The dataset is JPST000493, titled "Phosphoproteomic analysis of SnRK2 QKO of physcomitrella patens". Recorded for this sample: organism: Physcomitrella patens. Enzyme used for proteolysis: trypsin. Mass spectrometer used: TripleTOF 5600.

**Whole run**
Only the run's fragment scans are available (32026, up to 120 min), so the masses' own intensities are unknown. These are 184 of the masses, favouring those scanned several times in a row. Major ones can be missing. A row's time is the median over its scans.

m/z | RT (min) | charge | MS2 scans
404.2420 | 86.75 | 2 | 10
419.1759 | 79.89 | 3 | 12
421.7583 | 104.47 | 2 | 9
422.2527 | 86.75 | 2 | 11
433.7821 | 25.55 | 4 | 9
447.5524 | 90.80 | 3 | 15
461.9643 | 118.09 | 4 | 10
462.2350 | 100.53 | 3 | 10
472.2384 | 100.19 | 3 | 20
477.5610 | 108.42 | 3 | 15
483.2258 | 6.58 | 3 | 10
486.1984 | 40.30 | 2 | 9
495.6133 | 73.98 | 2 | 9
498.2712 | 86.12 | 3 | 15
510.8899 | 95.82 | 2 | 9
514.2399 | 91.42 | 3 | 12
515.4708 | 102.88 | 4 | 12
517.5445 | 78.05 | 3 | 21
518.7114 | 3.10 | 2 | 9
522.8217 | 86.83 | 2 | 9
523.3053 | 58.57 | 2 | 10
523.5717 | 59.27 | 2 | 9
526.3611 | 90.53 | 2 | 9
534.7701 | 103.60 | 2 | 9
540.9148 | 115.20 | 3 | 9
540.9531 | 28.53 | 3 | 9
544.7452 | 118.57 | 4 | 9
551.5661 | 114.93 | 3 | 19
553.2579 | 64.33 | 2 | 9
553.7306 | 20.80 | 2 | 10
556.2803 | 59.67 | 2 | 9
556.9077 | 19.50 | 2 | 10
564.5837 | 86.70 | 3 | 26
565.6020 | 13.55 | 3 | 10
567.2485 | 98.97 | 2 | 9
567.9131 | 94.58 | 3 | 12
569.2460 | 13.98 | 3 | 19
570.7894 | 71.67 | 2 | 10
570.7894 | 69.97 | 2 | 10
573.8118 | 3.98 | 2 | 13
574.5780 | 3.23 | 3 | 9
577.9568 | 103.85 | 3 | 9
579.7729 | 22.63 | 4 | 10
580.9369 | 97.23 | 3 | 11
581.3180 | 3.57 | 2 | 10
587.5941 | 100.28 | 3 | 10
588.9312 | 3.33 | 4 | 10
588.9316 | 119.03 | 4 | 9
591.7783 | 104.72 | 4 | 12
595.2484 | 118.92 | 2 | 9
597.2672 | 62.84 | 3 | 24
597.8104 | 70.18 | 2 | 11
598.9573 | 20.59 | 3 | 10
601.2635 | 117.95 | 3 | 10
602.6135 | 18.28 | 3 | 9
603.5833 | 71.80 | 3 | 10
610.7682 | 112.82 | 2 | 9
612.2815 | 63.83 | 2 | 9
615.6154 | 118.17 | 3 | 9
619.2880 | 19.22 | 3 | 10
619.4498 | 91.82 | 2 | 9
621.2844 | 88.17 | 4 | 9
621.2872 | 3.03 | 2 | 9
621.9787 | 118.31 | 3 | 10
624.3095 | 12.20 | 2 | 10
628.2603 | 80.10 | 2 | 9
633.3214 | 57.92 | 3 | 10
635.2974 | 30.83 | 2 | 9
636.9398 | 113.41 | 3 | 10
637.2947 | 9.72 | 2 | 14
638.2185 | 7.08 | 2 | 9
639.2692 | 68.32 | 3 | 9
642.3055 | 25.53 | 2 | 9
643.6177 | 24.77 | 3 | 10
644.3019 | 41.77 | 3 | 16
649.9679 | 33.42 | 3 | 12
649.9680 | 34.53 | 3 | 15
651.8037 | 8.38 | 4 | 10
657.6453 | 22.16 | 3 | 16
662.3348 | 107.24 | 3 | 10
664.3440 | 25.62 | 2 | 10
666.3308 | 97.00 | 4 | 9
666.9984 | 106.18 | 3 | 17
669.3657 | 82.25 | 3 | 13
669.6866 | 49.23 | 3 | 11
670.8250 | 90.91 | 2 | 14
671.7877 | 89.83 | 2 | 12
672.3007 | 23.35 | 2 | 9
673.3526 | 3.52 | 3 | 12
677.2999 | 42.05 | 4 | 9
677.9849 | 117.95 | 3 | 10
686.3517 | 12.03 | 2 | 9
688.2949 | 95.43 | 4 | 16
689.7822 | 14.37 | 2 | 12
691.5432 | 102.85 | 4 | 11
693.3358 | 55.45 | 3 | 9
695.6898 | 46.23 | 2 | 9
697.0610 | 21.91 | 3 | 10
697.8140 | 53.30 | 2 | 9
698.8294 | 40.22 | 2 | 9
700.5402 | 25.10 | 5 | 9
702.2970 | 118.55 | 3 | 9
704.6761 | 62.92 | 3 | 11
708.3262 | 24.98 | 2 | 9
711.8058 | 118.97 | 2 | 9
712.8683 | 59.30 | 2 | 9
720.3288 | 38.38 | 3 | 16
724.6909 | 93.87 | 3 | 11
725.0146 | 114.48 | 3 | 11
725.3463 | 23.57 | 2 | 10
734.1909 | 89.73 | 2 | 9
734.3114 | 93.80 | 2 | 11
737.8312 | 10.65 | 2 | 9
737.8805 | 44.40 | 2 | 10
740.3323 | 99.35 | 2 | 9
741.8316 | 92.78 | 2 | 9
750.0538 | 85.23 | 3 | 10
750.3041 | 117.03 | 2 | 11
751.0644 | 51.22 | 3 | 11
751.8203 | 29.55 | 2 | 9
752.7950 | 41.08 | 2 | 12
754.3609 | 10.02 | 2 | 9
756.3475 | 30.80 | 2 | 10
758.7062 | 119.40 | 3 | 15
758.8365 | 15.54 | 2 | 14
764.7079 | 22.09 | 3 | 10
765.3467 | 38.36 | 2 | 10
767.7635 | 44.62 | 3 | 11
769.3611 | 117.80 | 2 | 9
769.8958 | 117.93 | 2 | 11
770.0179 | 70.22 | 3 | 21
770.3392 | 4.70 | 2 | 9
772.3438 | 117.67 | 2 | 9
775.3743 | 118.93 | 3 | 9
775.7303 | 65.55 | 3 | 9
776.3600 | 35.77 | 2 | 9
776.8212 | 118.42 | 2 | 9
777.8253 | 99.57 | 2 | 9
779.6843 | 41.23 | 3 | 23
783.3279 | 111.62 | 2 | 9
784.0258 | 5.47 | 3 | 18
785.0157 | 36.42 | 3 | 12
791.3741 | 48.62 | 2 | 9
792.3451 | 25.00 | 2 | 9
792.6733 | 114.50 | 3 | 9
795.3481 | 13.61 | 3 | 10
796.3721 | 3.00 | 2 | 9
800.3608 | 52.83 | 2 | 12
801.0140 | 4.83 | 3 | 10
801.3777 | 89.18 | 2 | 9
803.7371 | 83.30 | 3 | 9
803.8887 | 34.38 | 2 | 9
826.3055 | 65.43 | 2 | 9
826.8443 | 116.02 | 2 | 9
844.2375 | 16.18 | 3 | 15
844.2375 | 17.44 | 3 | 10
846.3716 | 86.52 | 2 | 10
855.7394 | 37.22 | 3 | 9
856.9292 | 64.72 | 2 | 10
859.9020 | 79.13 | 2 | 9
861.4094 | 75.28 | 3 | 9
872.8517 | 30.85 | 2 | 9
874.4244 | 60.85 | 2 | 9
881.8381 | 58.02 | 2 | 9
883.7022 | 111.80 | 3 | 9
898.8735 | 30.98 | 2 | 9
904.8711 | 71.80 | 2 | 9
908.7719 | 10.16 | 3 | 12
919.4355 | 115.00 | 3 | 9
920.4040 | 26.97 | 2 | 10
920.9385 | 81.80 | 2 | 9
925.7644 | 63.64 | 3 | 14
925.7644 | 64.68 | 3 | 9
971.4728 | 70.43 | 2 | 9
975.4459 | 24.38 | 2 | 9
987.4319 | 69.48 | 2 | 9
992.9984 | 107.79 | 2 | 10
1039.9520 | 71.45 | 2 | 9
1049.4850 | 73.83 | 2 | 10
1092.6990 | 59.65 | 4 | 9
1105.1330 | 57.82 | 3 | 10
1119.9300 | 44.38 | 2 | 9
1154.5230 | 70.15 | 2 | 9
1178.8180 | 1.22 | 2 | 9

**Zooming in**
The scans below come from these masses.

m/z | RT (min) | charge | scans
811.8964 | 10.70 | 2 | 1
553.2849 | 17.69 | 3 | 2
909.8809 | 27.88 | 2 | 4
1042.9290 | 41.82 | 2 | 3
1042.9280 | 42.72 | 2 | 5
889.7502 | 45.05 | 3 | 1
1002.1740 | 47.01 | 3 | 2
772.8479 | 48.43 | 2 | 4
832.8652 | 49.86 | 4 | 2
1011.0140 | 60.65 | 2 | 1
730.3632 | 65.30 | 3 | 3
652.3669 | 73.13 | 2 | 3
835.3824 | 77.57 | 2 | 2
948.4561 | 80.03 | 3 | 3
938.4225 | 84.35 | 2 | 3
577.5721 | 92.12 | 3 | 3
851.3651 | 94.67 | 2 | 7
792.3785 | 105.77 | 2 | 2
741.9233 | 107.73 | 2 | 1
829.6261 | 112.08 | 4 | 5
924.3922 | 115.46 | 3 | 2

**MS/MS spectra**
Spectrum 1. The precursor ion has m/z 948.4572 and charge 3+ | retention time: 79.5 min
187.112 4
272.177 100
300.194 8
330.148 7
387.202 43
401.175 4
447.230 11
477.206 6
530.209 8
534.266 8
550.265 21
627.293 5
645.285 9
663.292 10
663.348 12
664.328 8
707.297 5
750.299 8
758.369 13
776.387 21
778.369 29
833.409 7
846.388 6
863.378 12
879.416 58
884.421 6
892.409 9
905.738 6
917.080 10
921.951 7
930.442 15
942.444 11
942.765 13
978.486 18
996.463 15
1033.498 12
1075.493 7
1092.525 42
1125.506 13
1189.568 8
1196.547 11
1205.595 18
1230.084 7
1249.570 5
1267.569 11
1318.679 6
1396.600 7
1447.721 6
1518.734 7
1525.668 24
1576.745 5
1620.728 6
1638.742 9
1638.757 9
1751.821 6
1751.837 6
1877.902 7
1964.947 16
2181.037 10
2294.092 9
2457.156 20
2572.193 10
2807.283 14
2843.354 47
Fragment matches:
y2: 272.18
b3: 300.19
y3: 387.20
b4: 447.23
b5: 534.27
y4: 550.27
b6-H2O: 645.29
b6: 663.29
y5: 663.35
b7-H2O: 758.37
b7: 776.39
y6: 778.37
b8: 833.41
y7: 879.42
p-H2O+++: 942.44
y8: 978.49
b9: 996.46
y9-NH3: 1075.49
y9: 1092.53
b10: 1125.51
b11: 1196.55
y10: 1205.60
b12-H2O: 1249.57
b12: 1267.57
y11: 1318.68
y12: 1447.72
b14: 1525.67
b15-H2O: 1620.73
b15: 1638.76
b16: 1751.84
b18: 1964.95
b20: 2181.04
b21: 2294.09
b22: 2457.16
b23: 2572.19
p: 2843.35
Candidate sequences:
* SVLM(ox)SEIGYEAAEEILNVTDLYDPR, probability 99%

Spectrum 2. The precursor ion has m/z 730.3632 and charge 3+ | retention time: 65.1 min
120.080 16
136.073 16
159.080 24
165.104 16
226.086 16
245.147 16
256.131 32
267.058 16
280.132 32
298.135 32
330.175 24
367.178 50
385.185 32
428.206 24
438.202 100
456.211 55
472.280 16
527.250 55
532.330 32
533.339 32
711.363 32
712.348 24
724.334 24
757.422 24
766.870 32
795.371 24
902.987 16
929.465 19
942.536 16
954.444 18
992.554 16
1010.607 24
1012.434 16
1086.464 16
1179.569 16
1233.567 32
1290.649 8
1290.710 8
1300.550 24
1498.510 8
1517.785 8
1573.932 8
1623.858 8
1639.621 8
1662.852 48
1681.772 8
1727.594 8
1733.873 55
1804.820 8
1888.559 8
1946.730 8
Fragment matches:
immonium F: 120.08
internal APS: 256.13
b3-H2O: 280.13
b3: 298.14
b5-H2O: 438.20
b5: 456.21
b6: 527.25
y4: 532.33
y12++: 711.36
y13-NH3++: 766.87
y10: 1179.57
y11-NH3: 1290.65
y14: 1662.85
y15: 1733.87
Candidate sequences:
* (pyro)-QSVSAALQNQAPSS(ph)PKPFLR, probability 65%
* (pyro)-QSVSAALQNQAPS(ph)SPKPFLR, probability 25%

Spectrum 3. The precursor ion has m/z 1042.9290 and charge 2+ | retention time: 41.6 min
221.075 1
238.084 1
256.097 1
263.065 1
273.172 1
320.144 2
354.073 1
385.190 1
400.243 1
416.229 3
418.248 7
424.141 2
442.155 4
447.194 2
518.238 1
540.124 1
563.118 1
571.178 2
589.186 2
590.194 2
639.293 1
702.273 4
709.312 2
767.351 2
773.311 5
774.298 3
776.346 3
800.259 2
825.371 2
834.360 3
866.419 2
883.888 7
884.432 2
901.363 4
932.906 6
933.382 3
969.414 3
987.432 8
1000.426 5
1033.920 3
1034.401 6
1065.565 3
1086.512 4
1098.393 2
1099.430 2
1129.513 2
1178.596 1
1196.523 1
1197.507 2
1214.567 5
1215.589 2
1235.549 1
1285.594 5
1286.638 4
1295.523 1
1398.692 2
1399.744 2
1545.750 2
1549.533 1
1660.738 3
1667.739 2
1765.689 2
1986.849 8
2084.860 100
Fragment matches:
y2: 221.08
b3-H3PO4: 256.10
y3: 320.14
b3: 354.07
b5-H3PO4: 442.16
b5: 540.12
b6-H3PO4: 589.19
b7-H3PO4: 702.27
b8-H3PO4: 773.31
b14-H2O++: 774.30
b7: 800.26
b16-H3PO4++: 834.36
b17-H3PO4++: 883.89
b9-H3PO4: 901.36
b17++: 932.91
y9-H2O: 969.41
y9: 987.43
b10-H3PO4: 1000.43
p-H2O++: 1033.92
p-NH3++: 1034.40
y10: 1086.51
y11: 1214.57
y12: 1285.59
y13: 1398.69
y14: 1545.75
y15: 1660.74
b16-H3PO4: 1667.74
b16: 1765.69
Candidate sequences:
* S(ph)DAADM(ox)LAQVESNHTVVSD, probability 99%

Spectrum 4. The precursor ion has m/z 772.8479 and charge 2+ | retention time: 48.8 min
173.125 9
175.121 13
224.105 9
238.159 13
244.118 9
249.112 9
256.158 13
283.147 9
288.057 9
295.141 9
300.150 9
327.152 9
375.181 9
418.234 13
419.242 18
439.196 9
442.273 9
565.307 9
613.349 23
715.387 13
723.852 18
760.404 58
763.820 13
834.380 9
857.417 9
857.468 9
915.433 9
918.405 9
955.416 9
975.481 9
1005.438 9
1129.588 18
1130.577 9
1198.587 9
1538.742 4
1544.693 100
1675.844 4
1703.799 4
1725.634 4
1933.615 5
Fragment matches:
y1: 175.12
y7: 613.35
b8-H3PO4: 834.38
y12: 1129.59
Candidate sequences:
* T(ph)FSGPSQFGGGGPLR, probability 60%
* TFS(ph)GPSQFGGGGPLR, probability 30%

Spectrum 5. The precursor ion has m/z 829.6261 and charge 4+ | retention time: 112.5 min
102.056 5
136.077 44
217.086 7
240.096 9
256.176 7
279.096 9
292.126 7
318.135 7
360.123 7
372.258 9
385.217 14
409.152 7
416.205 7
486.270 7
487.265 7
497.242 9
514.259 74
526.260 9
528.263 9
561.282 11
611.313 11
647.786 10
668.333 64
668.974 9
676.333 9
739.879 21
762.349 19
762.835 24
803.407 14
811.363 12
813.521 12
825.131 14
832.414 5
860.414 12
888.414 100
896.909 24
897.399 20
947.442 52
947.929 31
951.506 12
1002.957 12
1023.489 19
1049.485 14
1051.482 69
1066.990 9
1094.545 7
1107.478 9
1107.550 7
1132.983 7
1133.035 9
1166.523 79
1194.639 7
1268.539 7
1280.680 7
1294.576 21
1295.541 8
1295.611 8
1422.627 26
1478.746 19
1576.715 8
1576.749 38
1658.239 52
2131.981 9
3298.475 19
Fragment matches:
immonium E: 102.06
immonium Y: 136.08
b2: 256.18
internal YD: 279.10
y3: 372.26
b3: 385.22
b7++: 416.21
a4: 486.27
b4-NH3: 497.24
b4: 514.26
y14+++: 526.26
internal PTSLE: 528.26
b5: 611.31
b11++: 647.79
b6: 668.33
y14-H3PO4++: 739.88
b13++: 762.35
p-H2O++++: 825.13
b8: 888.41
y16++: 896.91
y17++: 947.44
y9-H3PO4: 951.51
y18-NH3++: 1002.96
a9: 1023.49
y9: 1049.49
b9: 1051.48
y19-NH3++: 1066.99
y20++: 1132.98
b10: 1166.52
y12-H3PO4: 1280.68
b11: 1294.58
b12: 1422.63
y14-H3PO4: 1478.75
y14: 1576.75
p++: 1658.24
y19-H2O: 2131.98
Candidate sequences:
* RVEEPGYGYDQQTSEPTSLESGTQHS(ph)PKK, probability 80%
* RVEEPGYGYDQQTSEPTSLES(ph)GTQHSPKK, probability 10%
* RVEEPGYGYDQQTSEPTSLESGT(ph)QHSPKK, probability 10%

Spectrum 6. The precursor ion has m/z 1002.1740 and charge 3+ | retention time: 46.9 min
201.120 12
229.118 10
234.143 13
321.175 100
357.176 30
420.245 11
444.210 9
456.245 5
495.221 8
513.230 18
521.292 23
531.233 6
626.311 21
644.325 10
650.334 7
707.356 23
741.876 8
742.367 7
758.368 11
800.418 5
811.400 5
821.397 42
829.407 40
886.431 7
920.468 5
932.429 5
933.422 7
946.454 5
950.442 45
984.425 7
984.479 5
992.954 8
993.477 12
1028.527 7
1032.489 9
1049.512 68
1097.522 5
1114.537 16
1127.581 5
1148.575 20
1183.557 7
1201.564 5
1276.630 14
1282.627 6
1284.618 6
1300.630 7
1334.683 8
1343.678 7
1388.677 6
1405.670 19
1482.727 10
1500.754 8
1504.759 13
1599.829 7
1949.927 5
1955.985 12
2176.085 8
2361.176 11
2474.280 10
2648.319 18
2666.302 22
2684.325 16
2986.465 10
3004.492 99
Fragment matches:
a2: 201.12
b2: 229.12
y2: 234.14
y3: 321.18
b3: 357.18
y4: 420.25
b4: 444.21
internal VVEQ: 456.25
b5-H2O: 513.23
y5: 521.29
b5: 531.23
b6-H2O: 626.31
b6: 644.33
y6: 650.33
y7: 707.36
b7: 758.37
b8-H2O: 811.40
y8: 821.40
b8: 829.41
b9: 886.43
y9-H2O: 932.43
y9-NH3: 933.42
y9: 950.44
b10-NH3: 984.43
y10-NH3: 1032.49
y10: 1049.51
b11-NH3: 1097.52
b11: 1114.54
y11: 1148.58
b12-H2O: 1183.56
b12: 1201.56
y12: 1276.63
b13-H2O: 1282.63
b13: 1300.63
y27++: 1388.68
y13: 1405.67
b15-H2O: 1482.73
b15: 1500.75
y14: 1504.76
b16: 1599.83
b19: 1955.99
y21: 2176.09
y23: 2361.18
y24: 2474.28
y26: 2648.32
b26-H2O: 2666.30
b26: 2684.33
p: 3004.49
Candidate sequences:
* DIQSSLNAGDLSVTVVEQVVENGETVSSK, probability 99%

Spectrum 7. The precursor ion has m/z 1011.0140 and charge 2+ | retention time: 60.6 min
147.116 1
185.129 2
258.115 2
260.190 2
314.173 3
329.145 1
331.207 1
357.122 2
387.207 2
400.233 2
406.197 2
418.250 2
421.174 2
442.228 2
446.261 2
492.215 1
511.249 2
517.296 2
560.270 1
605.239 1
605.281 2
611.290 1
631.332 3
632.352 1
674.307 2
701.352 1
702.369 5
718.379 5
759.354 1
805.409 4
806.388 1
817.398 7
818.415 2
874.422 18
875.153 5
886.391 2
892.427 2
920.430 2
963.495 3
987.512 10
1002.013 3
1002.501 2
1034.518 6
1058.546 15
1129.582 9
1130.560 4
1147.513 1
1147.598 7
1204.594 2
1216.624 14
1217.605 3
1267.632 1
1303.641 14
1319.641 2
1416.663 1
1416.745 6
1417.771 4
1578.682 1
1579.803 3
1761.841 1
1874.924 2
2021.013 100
Fragment matches:
b2: 185.13
b3: 314.17
internal AEQ: 329.15
internal EQY: 421.17
b4: 442.23
y4: 446.26
y5: 517.30
y6: 631.33
b6-NH3: 701.35
y7: 702.37
b6: 718.38
b7: 805.41
y8: 817.40
y9: 874.42
b8: 892.43
b9: 963.50
y10: 987.51
p-H2O++: 1002.01
p-NH3++: 1002.50
b10: 1034.52
y11: 1058.55
y12: 1129.58
b11-NH3: 1130.56
b11: 1147.60
y13: 1216.62
y14: 1303.64
b13: 1319.64
y15: 1416.75
y16: 1579.80
b18: 1761.84
b19: 1874.92
p: 2021.01
Candidate sequences:
* LAEQYLSSAALGDANADAIK, probability 99%

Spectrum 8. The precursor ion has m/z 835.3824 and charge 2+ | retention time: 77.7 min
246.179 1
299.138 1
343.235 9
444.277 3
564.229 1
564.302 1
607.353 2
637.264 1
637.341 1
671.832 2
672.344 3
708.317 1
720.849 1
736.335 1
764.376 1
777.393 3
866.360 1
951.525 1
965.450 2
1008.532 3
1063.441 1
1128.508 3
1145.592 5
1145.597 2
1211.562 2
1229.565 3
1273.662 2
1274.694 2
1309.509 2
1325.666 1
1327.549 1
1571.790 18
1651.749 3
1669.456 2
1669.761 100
Fragment matches:
y2: 246.18
b3-H3PO4: 299.14
y3: 343.24
y4: 444.28
y11-H2O++: 564.30
y5: 607.35
y13++: 637.34
y14-H2O++: 671.83
y14-NH3++: 672.34
b8-H3PO4: 708.32
b10-H3PO4: 866.36
y9: 951.53
b11-H3PO4: 965.45
y10: 1008.53
b11: 1063.44
b12-H3PO4: 1128.51
y11: 1145.60
b13-H3PO4: 1229.57
y13: 1273.66
b13-H2O: 1309.51
b13: 1327.55
p: 1669.76
Candidate sequences:
* T(ph)QSGAHGSSAVYTPVK, probability 65%
* TQS(ph)GAHGSSAVYTPVK, probability 30%

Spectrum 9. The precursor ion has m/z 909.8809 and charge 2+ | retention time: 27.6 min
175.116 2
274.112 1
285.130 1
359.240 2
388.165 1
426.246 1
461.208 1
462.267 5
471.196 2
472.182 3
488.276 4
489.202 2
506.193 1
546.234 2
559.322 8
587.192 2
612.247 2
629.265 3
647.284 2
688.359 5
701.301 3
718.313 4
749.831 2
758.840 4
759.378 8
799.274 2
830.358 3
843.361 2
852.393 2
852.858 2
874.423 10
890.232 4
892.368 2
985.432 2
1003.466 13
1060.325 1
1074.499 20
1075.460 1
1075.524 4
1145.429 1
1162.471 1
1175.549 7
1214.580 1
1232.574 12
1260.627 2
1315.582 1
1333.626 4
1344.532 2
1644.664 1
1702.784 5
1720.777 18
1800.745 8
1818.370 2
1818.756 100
Fragment matches:
y1: 175.12
y3: 359.24
b4-H3PO4: 388.17
y4: 488.28
b5-H3PO4: 489.20
b6-H3PO4: 546.23
y5: 559.32
b5: 587.19
b7-H3PO4: 647.28
y6: 688.36
b8-H3PO4: 718.31
y15-H3PO4++: 758.84
b8-NH3: 799.27
y8: 874.42
y9: 1003.47
y10: 1074.50
b12-H3PO4: 1162.47
y11: 1175.55
y12-H2O: 1214.58
y12: 1232.57
y13: 1333.63
b16: 1644.66
p: 1818.76
Candidate sequences:
* GFS(ph)NTGTAEDAEAEAIR, probability 98%

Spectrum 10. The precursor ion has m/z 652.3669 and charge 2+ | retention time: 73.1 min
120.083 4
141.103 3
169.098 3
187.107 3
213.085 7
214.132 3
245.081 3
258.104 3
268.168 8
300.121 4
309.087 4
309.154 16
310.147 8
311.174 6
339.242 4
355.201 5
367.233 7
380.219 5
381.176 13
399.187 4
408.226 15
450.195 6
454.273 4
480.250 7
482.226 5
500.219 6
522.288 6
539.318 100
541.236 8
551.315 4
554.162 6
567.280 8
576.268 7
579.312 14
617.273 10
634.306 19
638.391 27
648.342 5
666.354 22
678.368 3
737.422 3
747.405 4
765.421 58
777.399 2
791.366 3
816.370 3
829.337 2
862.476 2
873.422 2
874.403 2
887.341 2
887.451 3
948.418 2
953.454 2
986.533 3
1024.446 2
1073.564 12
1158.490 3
Fragment matches:
b2-H2O: 169.10
b2: 187.11
internal PAV: 268.17
internal SPD: 300.12
internal PNV: 311.17
internal PAVV: 367.23
b4-H2O: 381.18
b4: 399.19
internal VPPN: 408.23
internal PDPAV: 480.25
y5-NH3: 522.29
y5: 539.32
b6: 567.28
internal PDPAVV: 579.31
y6: 638.39
b7-H2O: 648.34
b7: 666.35
a8: 737.42
b8-H2O: 747.41
b8: 765.42
b9: 862.48
b11: 1073.56
Candidate sequences:
* VSPDPAVVPPNVL, probability 99%

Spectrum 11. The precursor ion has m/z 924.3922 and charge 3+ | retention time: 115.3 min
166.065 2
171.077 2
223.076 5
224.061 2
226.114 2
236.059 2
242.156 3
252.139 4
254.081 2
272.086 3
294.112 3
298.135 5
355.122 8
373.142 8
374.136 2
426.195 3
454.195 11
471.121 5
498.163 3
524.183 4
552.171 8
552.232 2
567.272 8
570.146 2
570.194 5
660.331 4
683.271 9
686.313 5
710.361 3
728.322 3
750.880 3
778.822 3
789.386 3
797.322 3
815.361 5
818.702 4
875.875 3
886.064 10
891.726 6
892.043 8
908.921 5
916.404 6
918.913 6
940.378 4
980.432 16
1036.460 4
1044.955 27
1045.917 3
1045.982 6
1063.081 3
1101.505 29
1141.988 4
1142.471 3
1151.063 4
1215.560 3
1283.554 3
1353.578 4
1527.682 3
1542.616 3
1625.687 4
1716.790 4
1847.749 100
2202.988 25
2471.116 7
Fragment matches:
b3-H3PO4: 272.09
b4-H3PO4: 373.14
b4: 471.12
b5-H2O: 552.17
b5: 570.19
y6: 660.33
b6: 683.27
b13++: 778.82
y7: 789.39
y14++: 815.36
p-H3PO4+++: 891.73
y16++: 916.40
b8: 940.38
y17++: 980.43
y18-NH3++: 1036.46
y18++: 1044.96
y19++: 1101.51
y11: 1215.56
y15: 1716.79
y22-H3PO4: 2471.12
Candidate sequences:
* DSS(ph)TVIEQDSEERPAEEEGNQVDK, probability 45%
* DS(ph)STVIEQDSEERPAEEEGNQVDK, probability 45%
* DSST(ph)VIEQDSEERPAEEEGNQVDK, probability 5%

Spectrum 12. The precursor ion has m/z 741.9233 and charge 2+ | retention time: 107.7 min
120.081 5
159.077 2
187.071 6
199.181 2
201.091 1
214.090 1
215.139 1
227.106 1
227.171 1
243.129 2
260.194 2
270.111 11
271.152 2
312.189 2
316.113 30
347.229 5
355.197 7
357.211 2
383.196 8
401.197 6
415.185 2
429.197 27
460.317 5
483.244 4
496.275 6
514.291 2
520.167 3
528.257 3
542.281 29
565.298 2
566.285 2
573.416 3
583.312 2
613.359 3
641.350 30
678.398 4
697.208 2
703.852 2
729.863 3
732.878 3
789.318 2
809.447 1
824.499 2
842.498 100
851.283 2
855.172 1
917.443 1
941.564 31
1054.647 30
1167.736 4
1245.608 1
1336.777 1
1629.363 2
Fragment matches:
a2: 159.08
b2: 187.07
y2: 260.19
internal PGD: 270.11
b3: 316.11
y3: 347.23
b4: 429.20
y4: 460.32
internal PGDII: 496.28
b5: 542.28
b6: 641.35
y8: 842.50
y9: 941.56
y10: 1054.65
y11: 1167.74
Candidate sequences:
* DAEILVPGDIISIK, probability 99%

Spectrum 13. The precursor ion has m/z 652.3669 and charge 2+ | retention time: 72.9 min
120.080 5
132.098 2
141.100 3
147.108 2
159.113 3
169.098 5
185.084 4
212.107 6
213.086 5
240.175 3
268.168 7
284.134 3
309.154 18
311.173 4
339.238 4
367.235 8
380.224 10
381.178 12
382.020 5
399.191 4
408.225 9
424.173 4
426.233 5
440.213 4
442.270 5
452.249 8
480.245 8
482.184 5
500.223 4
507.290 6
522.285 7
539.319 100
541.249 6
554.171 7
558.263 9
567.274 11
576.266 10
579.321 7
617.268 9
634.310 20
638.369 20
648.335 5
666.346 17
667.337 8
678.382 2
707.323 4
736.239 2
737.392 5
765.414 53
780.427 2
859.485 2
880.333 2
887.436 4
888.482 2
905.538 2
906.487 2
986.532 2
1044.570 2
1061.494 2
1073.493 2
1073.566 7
Same precursor as scan 10 and at about the same time. Recurring here: scan 10's b4, b6, b7, b8, b11 and y5.
Fragment matches:
a2: 159.11
b2-H2O: 169.10
internal PD: 213.09
internal PAV: 268.17
internal PPN: 309.15
internal PNV: 311.17
internal PAVV: 367.24
b4-H2O: 381.18
b4: 399.19
internal VPPN: 408.23
y4: 442.27
internal PDPAV: 480.25
y5-NH3: 522.29
y5: 539.32
b6: 567.27
b7-H2O: 648.34
b7: 666.35
b8: 765.41
y9: 905.54
b11: 1073.57
Candidate sequences:
* VSPDPAVVPPNVL, probability 99%

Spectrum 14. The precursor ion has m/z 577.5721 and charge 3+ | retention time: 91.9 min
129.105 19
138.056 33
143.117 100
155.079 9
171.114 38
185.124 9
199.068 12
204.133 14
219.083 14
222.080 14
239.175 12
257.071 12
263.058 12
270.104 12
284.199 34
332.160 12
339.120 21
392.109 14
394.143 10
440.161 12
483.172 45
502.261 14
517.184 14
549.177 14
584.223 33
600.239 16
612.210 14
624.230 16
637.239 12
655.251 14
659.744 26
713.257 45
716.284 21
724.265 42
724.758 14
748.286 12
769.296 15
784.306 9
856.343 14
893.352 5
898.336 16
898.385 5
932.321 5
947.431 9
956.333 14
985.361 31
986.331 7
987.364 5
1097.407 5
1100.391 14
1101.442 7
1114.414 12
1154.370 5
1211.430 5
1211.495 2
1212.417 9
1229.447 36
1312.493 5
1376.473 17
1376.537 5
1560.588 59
Fragment matches:
a2: 143.12
b2: 171.11
y2: 204.13
b3: 284.20
internal LAM(ox): 332.16
internal M(ox)DE: 392.11
y11+++: 483.17
b5: 502.26
y3: 612.21
y4: 713.26
y11++: 724.27
y5: 784.31
y6: 898.34
b9: 947.43
y7: 985.36
y8-NH3: 1097.41
y8: 1114.41
y9-H2O: 1211.43
y9-NH3: 1212.42
y9: 1229.45
y10: 1376.47
y12: 1560.59
Candidate sequences:
* GILAM(ox)DESNATC(gsh)GK, probability 90%

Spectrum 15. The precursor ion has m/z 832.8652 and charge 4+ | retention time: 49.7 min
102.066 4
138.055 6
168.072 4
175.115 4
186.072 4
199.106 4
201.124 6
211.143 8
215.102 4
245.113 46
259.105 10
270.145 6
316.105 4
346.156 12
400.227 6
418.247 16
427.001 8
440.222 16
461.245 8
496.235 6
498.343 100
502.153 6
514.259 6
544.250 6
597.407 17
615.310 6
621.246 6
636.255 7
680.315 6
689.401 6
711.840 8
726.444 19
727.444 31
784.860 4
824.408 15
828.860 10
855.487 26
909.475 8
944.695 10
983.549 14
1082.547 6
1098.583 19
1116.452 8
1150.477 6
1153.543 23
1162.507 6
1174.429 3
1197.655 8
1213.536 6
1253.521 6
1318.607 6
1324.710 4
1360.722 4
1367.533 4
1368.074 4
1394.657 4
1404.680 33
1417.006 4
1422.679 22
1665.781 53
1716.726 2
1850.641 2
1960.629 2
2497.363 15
Fragment matches:
y4: 498.34
internal LRDE: 514.26
y5: 597.41
b5: 615.31
y6: 726.44
y7: 855.49
y8: 983.55
y9: 1098.58
y10: 1197.66
b10: 1213.54
b11-NH3: 1253.52
b15-H3PO4: 1716.73
Candidate sequences:
* TLRDEGQHM(ox)EGDFS(ph)DSETVDQEEVPLIR, probability 40%
* TLRDEGQHM(ox)EGDFSDS(ph)ETVDQEEVPLIR, probability 40%
* TLRDEGQHM(ox)EGDFSDSET(ph)VDQEEVPLIR, probability 10%

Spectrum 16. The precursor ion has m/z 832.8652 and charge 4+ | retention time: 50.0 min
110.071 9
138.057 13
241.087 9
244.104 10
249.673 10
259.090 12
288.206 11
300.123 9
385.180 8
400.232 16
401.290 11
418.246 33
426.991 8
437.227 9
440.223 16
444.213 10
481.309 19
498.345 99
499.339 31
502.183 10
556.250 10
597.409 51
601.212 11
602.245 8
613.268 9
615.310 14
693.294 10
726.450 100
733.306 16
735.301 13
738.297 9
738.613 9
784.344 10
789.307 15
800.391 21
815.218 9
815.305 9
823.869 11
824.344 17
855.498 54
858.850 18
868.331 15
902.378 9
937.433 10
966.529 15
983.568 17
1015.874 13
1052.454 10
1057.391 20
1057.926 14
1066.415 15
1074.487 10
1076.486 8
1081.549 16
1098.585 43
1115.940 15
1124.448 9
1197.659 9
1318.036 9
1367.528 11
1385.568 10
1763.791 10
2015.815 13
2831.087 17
Fragment matches:
immonium H: 110.07
y4++: 249.67
y2: 288.21
y3: 401.29
internal TVDQ: 444.21
y4-NH3: 481.31
y4: 498.35
internal DQEE: 502.18
y5: 597.41
b5: 615.31
b12++: 693.29
y6: 726.45
b7: 800.39
y7: 855.50
b15-H3PO4++: 858.85
b22+++: 868.33
b16-H3PO4++: 902.38
b8: 937.43
y8-NH3: 966.53
y8: 983.57
b17++: 1015.87
b18-H2O++: 1057.39
b18++: 1066.42
y27+++: 1076.49
y9-NH3: 1081.55
y9: 1098.59
b19++: 1115.94
b20-H3PO4++: 1124.45
y10: 1197.66
b12: 1385.57
b24: 2831.09
Candidate sequences:
* TLRDEGQHM(ox)EGDFS(ph)DSETVDQEEVPLIR, probability 95%

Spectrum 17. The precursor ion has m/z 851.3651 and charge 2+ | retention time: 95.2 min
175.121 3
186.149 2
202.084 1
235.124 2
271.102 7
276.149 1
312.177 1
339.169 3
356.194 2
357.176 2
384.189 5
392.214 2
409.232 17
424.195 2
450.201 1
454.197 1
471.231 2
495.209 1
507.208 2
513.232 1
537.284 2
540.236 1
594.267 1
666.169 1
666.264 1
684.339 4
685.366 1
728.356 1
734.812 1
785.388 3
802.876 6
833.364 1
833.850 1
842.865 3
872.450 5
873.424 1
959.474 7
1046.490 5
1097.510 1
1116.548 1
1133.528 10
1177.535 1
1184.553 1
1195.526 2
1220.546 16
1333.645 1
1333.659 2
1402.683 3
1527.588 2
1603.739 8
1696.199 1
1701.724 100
Fragment matches:
y1: 175.12
b2: 202.08
b3-H3PO4: 271.10
y2: 312.18
b4-H3PO4: 384.19
y3: 409.23
y8-H2O++: 471.23
y4: 537.28
p-NH3++: 842.87
y7: 872.45
y8: 959.47
y9: 1046.49
y10: 1133.53
b12-H3PO4: 1195.53
y11: 1220.55
y12: 1333.65
y13-H3PO4: 1402.68
b14: 1527.59
p: 1701.72
Candidate sequences:
* SNS(ph)LSSSSSTFQPHR, probability 80%
* S(ph)NSLSSSSSTFQPHR, probability 20%

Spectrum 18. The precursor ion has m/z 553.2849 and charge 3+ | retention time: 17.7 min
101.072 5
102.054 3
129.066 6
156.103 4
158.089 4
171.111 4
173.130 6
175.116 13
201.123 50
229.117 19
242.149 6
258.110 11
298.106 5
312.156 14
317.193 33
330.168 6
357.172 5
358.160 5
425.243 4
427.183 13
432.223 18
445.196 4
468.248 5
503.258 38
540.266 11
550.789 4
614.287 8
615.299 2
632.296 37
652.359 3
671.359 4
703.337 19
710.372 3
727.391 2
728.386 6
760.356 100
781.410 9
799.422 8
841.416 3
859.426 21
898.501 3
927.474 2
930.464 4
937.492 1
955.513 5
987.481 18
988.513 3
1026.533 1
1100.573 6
Fragment matches:
internal GA-CO: 101.07
immonium E: 102.05
internal GA: 129.07
internal LG: 171.11
y1: 175.12
a2: 201.12
b2: 229.12
internal LGA: 242.15
internal GAE: 258.11
y3: 317.19
a3: 330.17
b3: 358.16
b4-H2O: 427.18
y4: 432.22
b4: 445.20
y5: 503.26
b5-H2O: 540.27
y12++: 550.79
y6-H2O: 614.29
y6: 632.30
b6: 671.36
y7: 703.34
b7-H2O: 710.37
b7: 728.39
y8: 760.36
b8-H2O: 781.41
b8: 799.42
y9-H2O: 841.42
y9: 859.43
b9: 898.50
y10: 930.46
b10-H2O: 937.49
b10: 955.51
y11: 987.48
b11: 1026.53
y12: 1100.57
Candidate sequences:
* DIESILGAVGAEADAAR, probability 99%

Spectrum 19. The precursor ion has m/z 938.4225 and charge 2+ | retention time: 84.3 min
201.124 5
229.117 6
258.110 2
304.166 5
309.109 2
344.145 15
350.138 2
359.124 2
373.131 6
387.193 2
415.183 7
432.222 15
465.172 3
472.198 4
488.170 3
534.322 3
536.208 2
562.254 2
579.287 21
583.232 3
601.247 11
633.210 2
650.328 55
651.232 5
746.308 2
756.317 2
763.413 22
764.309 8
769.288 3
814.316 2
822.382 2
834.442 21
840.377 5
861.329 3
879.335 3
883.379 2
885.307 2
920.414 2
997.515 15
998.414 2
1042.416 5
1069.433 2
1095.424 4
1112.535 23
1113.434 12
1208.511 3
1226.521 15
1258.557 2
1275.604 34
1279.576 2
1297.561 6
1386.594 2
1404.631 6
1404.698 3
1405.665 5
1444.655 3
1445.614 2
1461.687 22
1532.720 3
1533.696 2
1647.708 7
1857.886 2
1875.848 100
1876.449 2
Fragment matches:
a2: 201.12
b2: 229.12
internal QE: 258.11
y2: 304.17
b3: 344.15
b4: 415.18
y3: 432.22
b5: 472.20
y4-NH3: 562.25
y4: 579.29
b6-H2O: 583.23
b6: 601.25
y5: 650.33
b7-H2O: 746.31
y6: 763.41
b7: 764.31
y7: 834.44
b8-H2O: 861.33
b8: 879.34
y8: 997.52
b9: 1042.42
b10-H2O: 1095.42
y9: 1112.54
b10: 1113.43
b11-H2O: 1208.51
b11: 1226.52
y10-NH3: 1258.56
y10: 1275.60
b12: 1297.56
y11: 1404.63
b13: 1444.66
y12: 1461.69
y13: 1532.72
y14: 1647.71
p: 1875.85
Candidate sequences:
* DIDAGEYDYAIAFQER, probability 99%

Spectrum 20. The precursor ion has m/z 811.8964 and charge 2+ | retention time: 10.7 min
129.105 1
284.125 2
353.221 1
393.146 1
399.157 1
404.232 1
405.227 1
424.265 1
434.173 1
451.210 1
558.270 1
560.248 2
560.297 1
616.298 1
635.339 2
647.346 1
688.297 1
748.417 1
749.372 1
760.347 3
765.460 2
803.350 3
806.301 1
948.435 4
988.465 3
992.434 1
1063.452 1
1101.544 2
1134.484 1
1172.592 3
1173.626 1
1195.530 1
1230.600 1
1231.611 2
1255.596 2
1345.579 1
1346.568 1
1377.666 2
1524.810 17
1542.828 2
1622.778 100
Fragment matches:
b4-H3PO4: 424.27
b3-NH3: 434.17
b3: 451.21
b11-NH3++: 616.30
b5: 635.34
b6: 748.42
y7: 760.35
b7-H3PO4: 765.46
y9: 988.47
y10: 1101.54
y11: 1172.59
b11-H2O: 1230.60
b12: 1377.67
Candidate sequences:
* LRT(ph)AILDAEGQEAR, probability 90%

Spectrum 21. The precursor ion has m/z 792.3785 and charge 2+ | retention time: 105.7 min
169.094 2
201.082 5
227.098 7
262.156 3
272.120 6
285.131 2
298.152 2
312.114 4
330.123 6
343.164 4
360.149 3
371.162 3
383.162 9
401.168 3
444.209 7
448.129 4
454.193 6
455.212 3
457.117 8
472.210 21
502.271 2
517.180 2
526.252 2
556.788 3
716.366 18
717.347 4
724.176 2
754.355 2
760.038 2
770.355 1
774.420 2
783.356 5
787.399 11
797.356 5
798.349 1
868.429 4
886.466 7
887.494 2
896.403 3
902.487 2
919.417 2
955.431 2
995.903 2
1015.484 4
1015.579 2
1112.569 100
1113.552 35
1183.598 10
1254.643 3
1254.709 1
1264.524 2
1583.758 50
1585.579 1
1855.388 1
Fragment matches:
y2: 262.16
b3-H2O: 312.11
internal AEAA: 343.16
b4-H2O: 383.16
b4: 401.17
a5: 444.21
b5-H2O: 454.19
b5: 472.21
y10++: 556.79
y6: 716.37
y7-NH3: 770.36
y7: 787.40
b8: 797.36
b9: 868.43
y8: 886.47
y10: 1112.57
y11: 1183.60
y12: 1254.64
p: 1583.76
Candidate sequences:
* EAEAAPEVAPEVESR, probability 99%

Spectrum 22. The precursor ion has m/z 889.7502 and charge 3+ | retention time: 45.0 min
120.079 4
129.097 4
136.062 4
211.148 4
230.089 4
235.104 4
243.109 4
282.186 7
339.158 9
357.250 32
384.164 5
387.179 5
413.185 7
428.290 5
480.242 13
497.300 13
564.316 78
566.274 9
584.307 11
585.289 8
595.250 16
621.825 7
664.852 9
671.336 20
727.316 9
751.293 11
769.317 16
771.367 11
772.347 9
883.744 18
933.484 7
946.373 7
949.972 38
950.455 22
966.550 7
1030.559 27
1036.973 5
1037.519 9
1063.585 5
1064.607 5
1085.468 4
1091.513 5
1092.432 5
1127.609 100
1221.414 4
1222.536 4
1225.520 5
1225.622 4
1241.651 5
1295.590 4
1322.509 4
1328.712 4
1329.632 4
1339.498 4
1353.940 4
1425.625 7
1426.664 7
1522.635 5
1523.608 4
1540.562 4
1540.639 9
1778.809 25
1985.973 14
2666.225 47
Fragment matches:
internal GAN: 243.11
internal LAP: 282.19
y3: 357.25
internal PPAM(ox): 413.19
y4: 428.29
y11++: 564.32
b6-H3PO4: 584.31
b5: 595.25
y13++: 664.85
b7-H3PO4: 671.34
b7-H2O: 751.29
b7: 769.32
p-H2O+++: 883.74
y20++: 949.97
y10: 1030.56
y11: 1127.61
b13: 1225.52
y12: 1241.65
b14-NH3: 1322.51
y13: 1328.71
b16-H2O: 1522.64
b16-NH3: 1523.61
b16: 1540.64
y21: 1985.97
Candidate sequences:
* S(ph)LSNLSSPSGSGANSNPPAM(ox)SSLAPIK, probability 60%
* SLS(ph)NLSSPSGSGANSNPPAM(ox)SSLAPIK, probability 25%

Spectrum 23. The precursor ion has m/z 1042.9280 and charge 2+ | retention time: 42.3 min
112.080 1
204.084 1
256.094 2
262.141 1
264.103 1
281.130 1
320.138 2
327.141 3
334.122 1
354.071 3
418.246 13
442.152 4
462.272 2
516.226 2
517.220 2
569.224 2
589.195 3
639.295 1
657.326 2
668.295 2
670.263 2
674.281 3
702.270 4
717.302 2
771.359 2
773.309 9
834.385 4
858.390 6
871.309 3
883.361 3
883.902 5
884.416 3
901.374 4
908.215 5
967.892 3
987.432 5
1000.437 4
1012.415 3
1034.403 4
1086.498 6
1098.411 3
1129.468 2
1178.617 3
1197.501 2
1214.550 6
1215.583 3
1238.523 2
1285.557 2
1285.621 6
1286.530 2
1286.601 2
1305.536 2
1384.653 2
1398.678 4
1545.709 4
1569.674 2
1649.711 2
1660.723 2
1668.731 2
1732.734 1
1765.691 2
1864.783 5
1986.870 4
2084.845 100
Same precursor as scan 3. The peaks in common include that scan's b16, y3, y9, y10, y11, y12, y13 and y15.
Fragment matches:
b3-H3PO4: 256.09
y3: 320.14
b3: 354.07
b5-H3PO4: 442.15
b6-H3PO4: 589.20
y6-H2O: 639.30
y6: 657.33
b7-H3PO4: 702.27
y7: 771.36
b8-H3PO4: 773.31
b16-H3PO4++: 834.39
y8: 858.39
b16++: 883.36
b17-H3PO4++: 883.90
b9-H3PO4: 901.37
b18-NH3++: 967.89
y9: 987.43
b10-H3PO4: 1000.44
p-NH3++: 1034.40
y10: 1086.50
b10: 1098.41
b11-H3PO4: 1129.47
y11: 1214.55
y12: 1285.62
y13: 1398.68
y14: 1545.71
y15: 1660.72
b16: 1765.69
b17: 1864.78
p: 2084.85
Candidate sequences:
* S(ph)DAADM(ox)LAQVESNHTVVSD, probability 99%

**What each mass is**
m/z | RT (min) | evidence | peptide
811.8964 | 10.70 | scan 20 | LRT(ph)AILDAEGQEAR
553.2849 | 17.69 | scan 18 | DIESILGAVGAEADAAR
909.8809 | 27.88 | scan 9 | GFS(ph)NTGTAEDAEAEAIR
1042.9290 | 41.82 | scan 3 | S(ph)DAADM(ox)LAQVESNHTVVSD
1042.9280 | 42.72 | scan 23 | S(ph)DAADM(ox)LAQVESNHTVVSD
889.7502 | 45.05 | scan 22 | S(ph)LSNLSSPSGSGANSNPPAM(ox)SSLAPIK (site uncertain)
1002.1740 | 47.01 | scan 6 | DIQSSLNAGDLSVTVVEQVVENGETVSSK
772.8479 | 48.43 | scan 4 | T(ph)FSGPSQFGGGGPLR (site uncertain)
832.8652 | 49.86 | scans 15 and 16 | TLRDEGQHM(ox)EGDFS(ph)DSETVDQEEVPLIR
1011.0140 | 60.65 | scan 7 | LAEQYLSSAALGDANADAIK
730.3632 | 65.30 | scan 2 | (pyro)-QSVSAALQNQAPSS(ph)PKPFLR (site uncertain)
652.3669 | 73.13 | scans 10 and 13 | VSPDPAVVPPNVL
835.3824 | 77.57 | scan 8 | T(ph)QSGAHGSSAVYTPVK (site uncertain)
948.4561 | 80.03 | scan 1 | SVLM(ox)SEIGYEAAEEILNVTDLYDPR
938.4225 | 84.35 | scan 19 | DIDAGEYDYAIAFQER
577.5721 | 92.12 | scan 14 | GILAM(ox)DESNATC(gsh)GK
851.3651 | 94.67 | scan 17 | SNS(ph)LSSSSSTFQPHR (site uncertain)
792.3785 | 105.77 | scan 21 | EAEAAPEVAPEVESR
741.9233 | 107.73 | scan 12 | DAEILVPGDIISIK
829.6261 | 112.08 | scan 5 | RVEEPGYGYDQQTSEPTSLESGTQHS(ph)PKK (site uncertain)
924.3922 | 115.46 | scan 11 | DSS(ph)TVIEQDSEERPAEEEGNQVDK (site uncertain)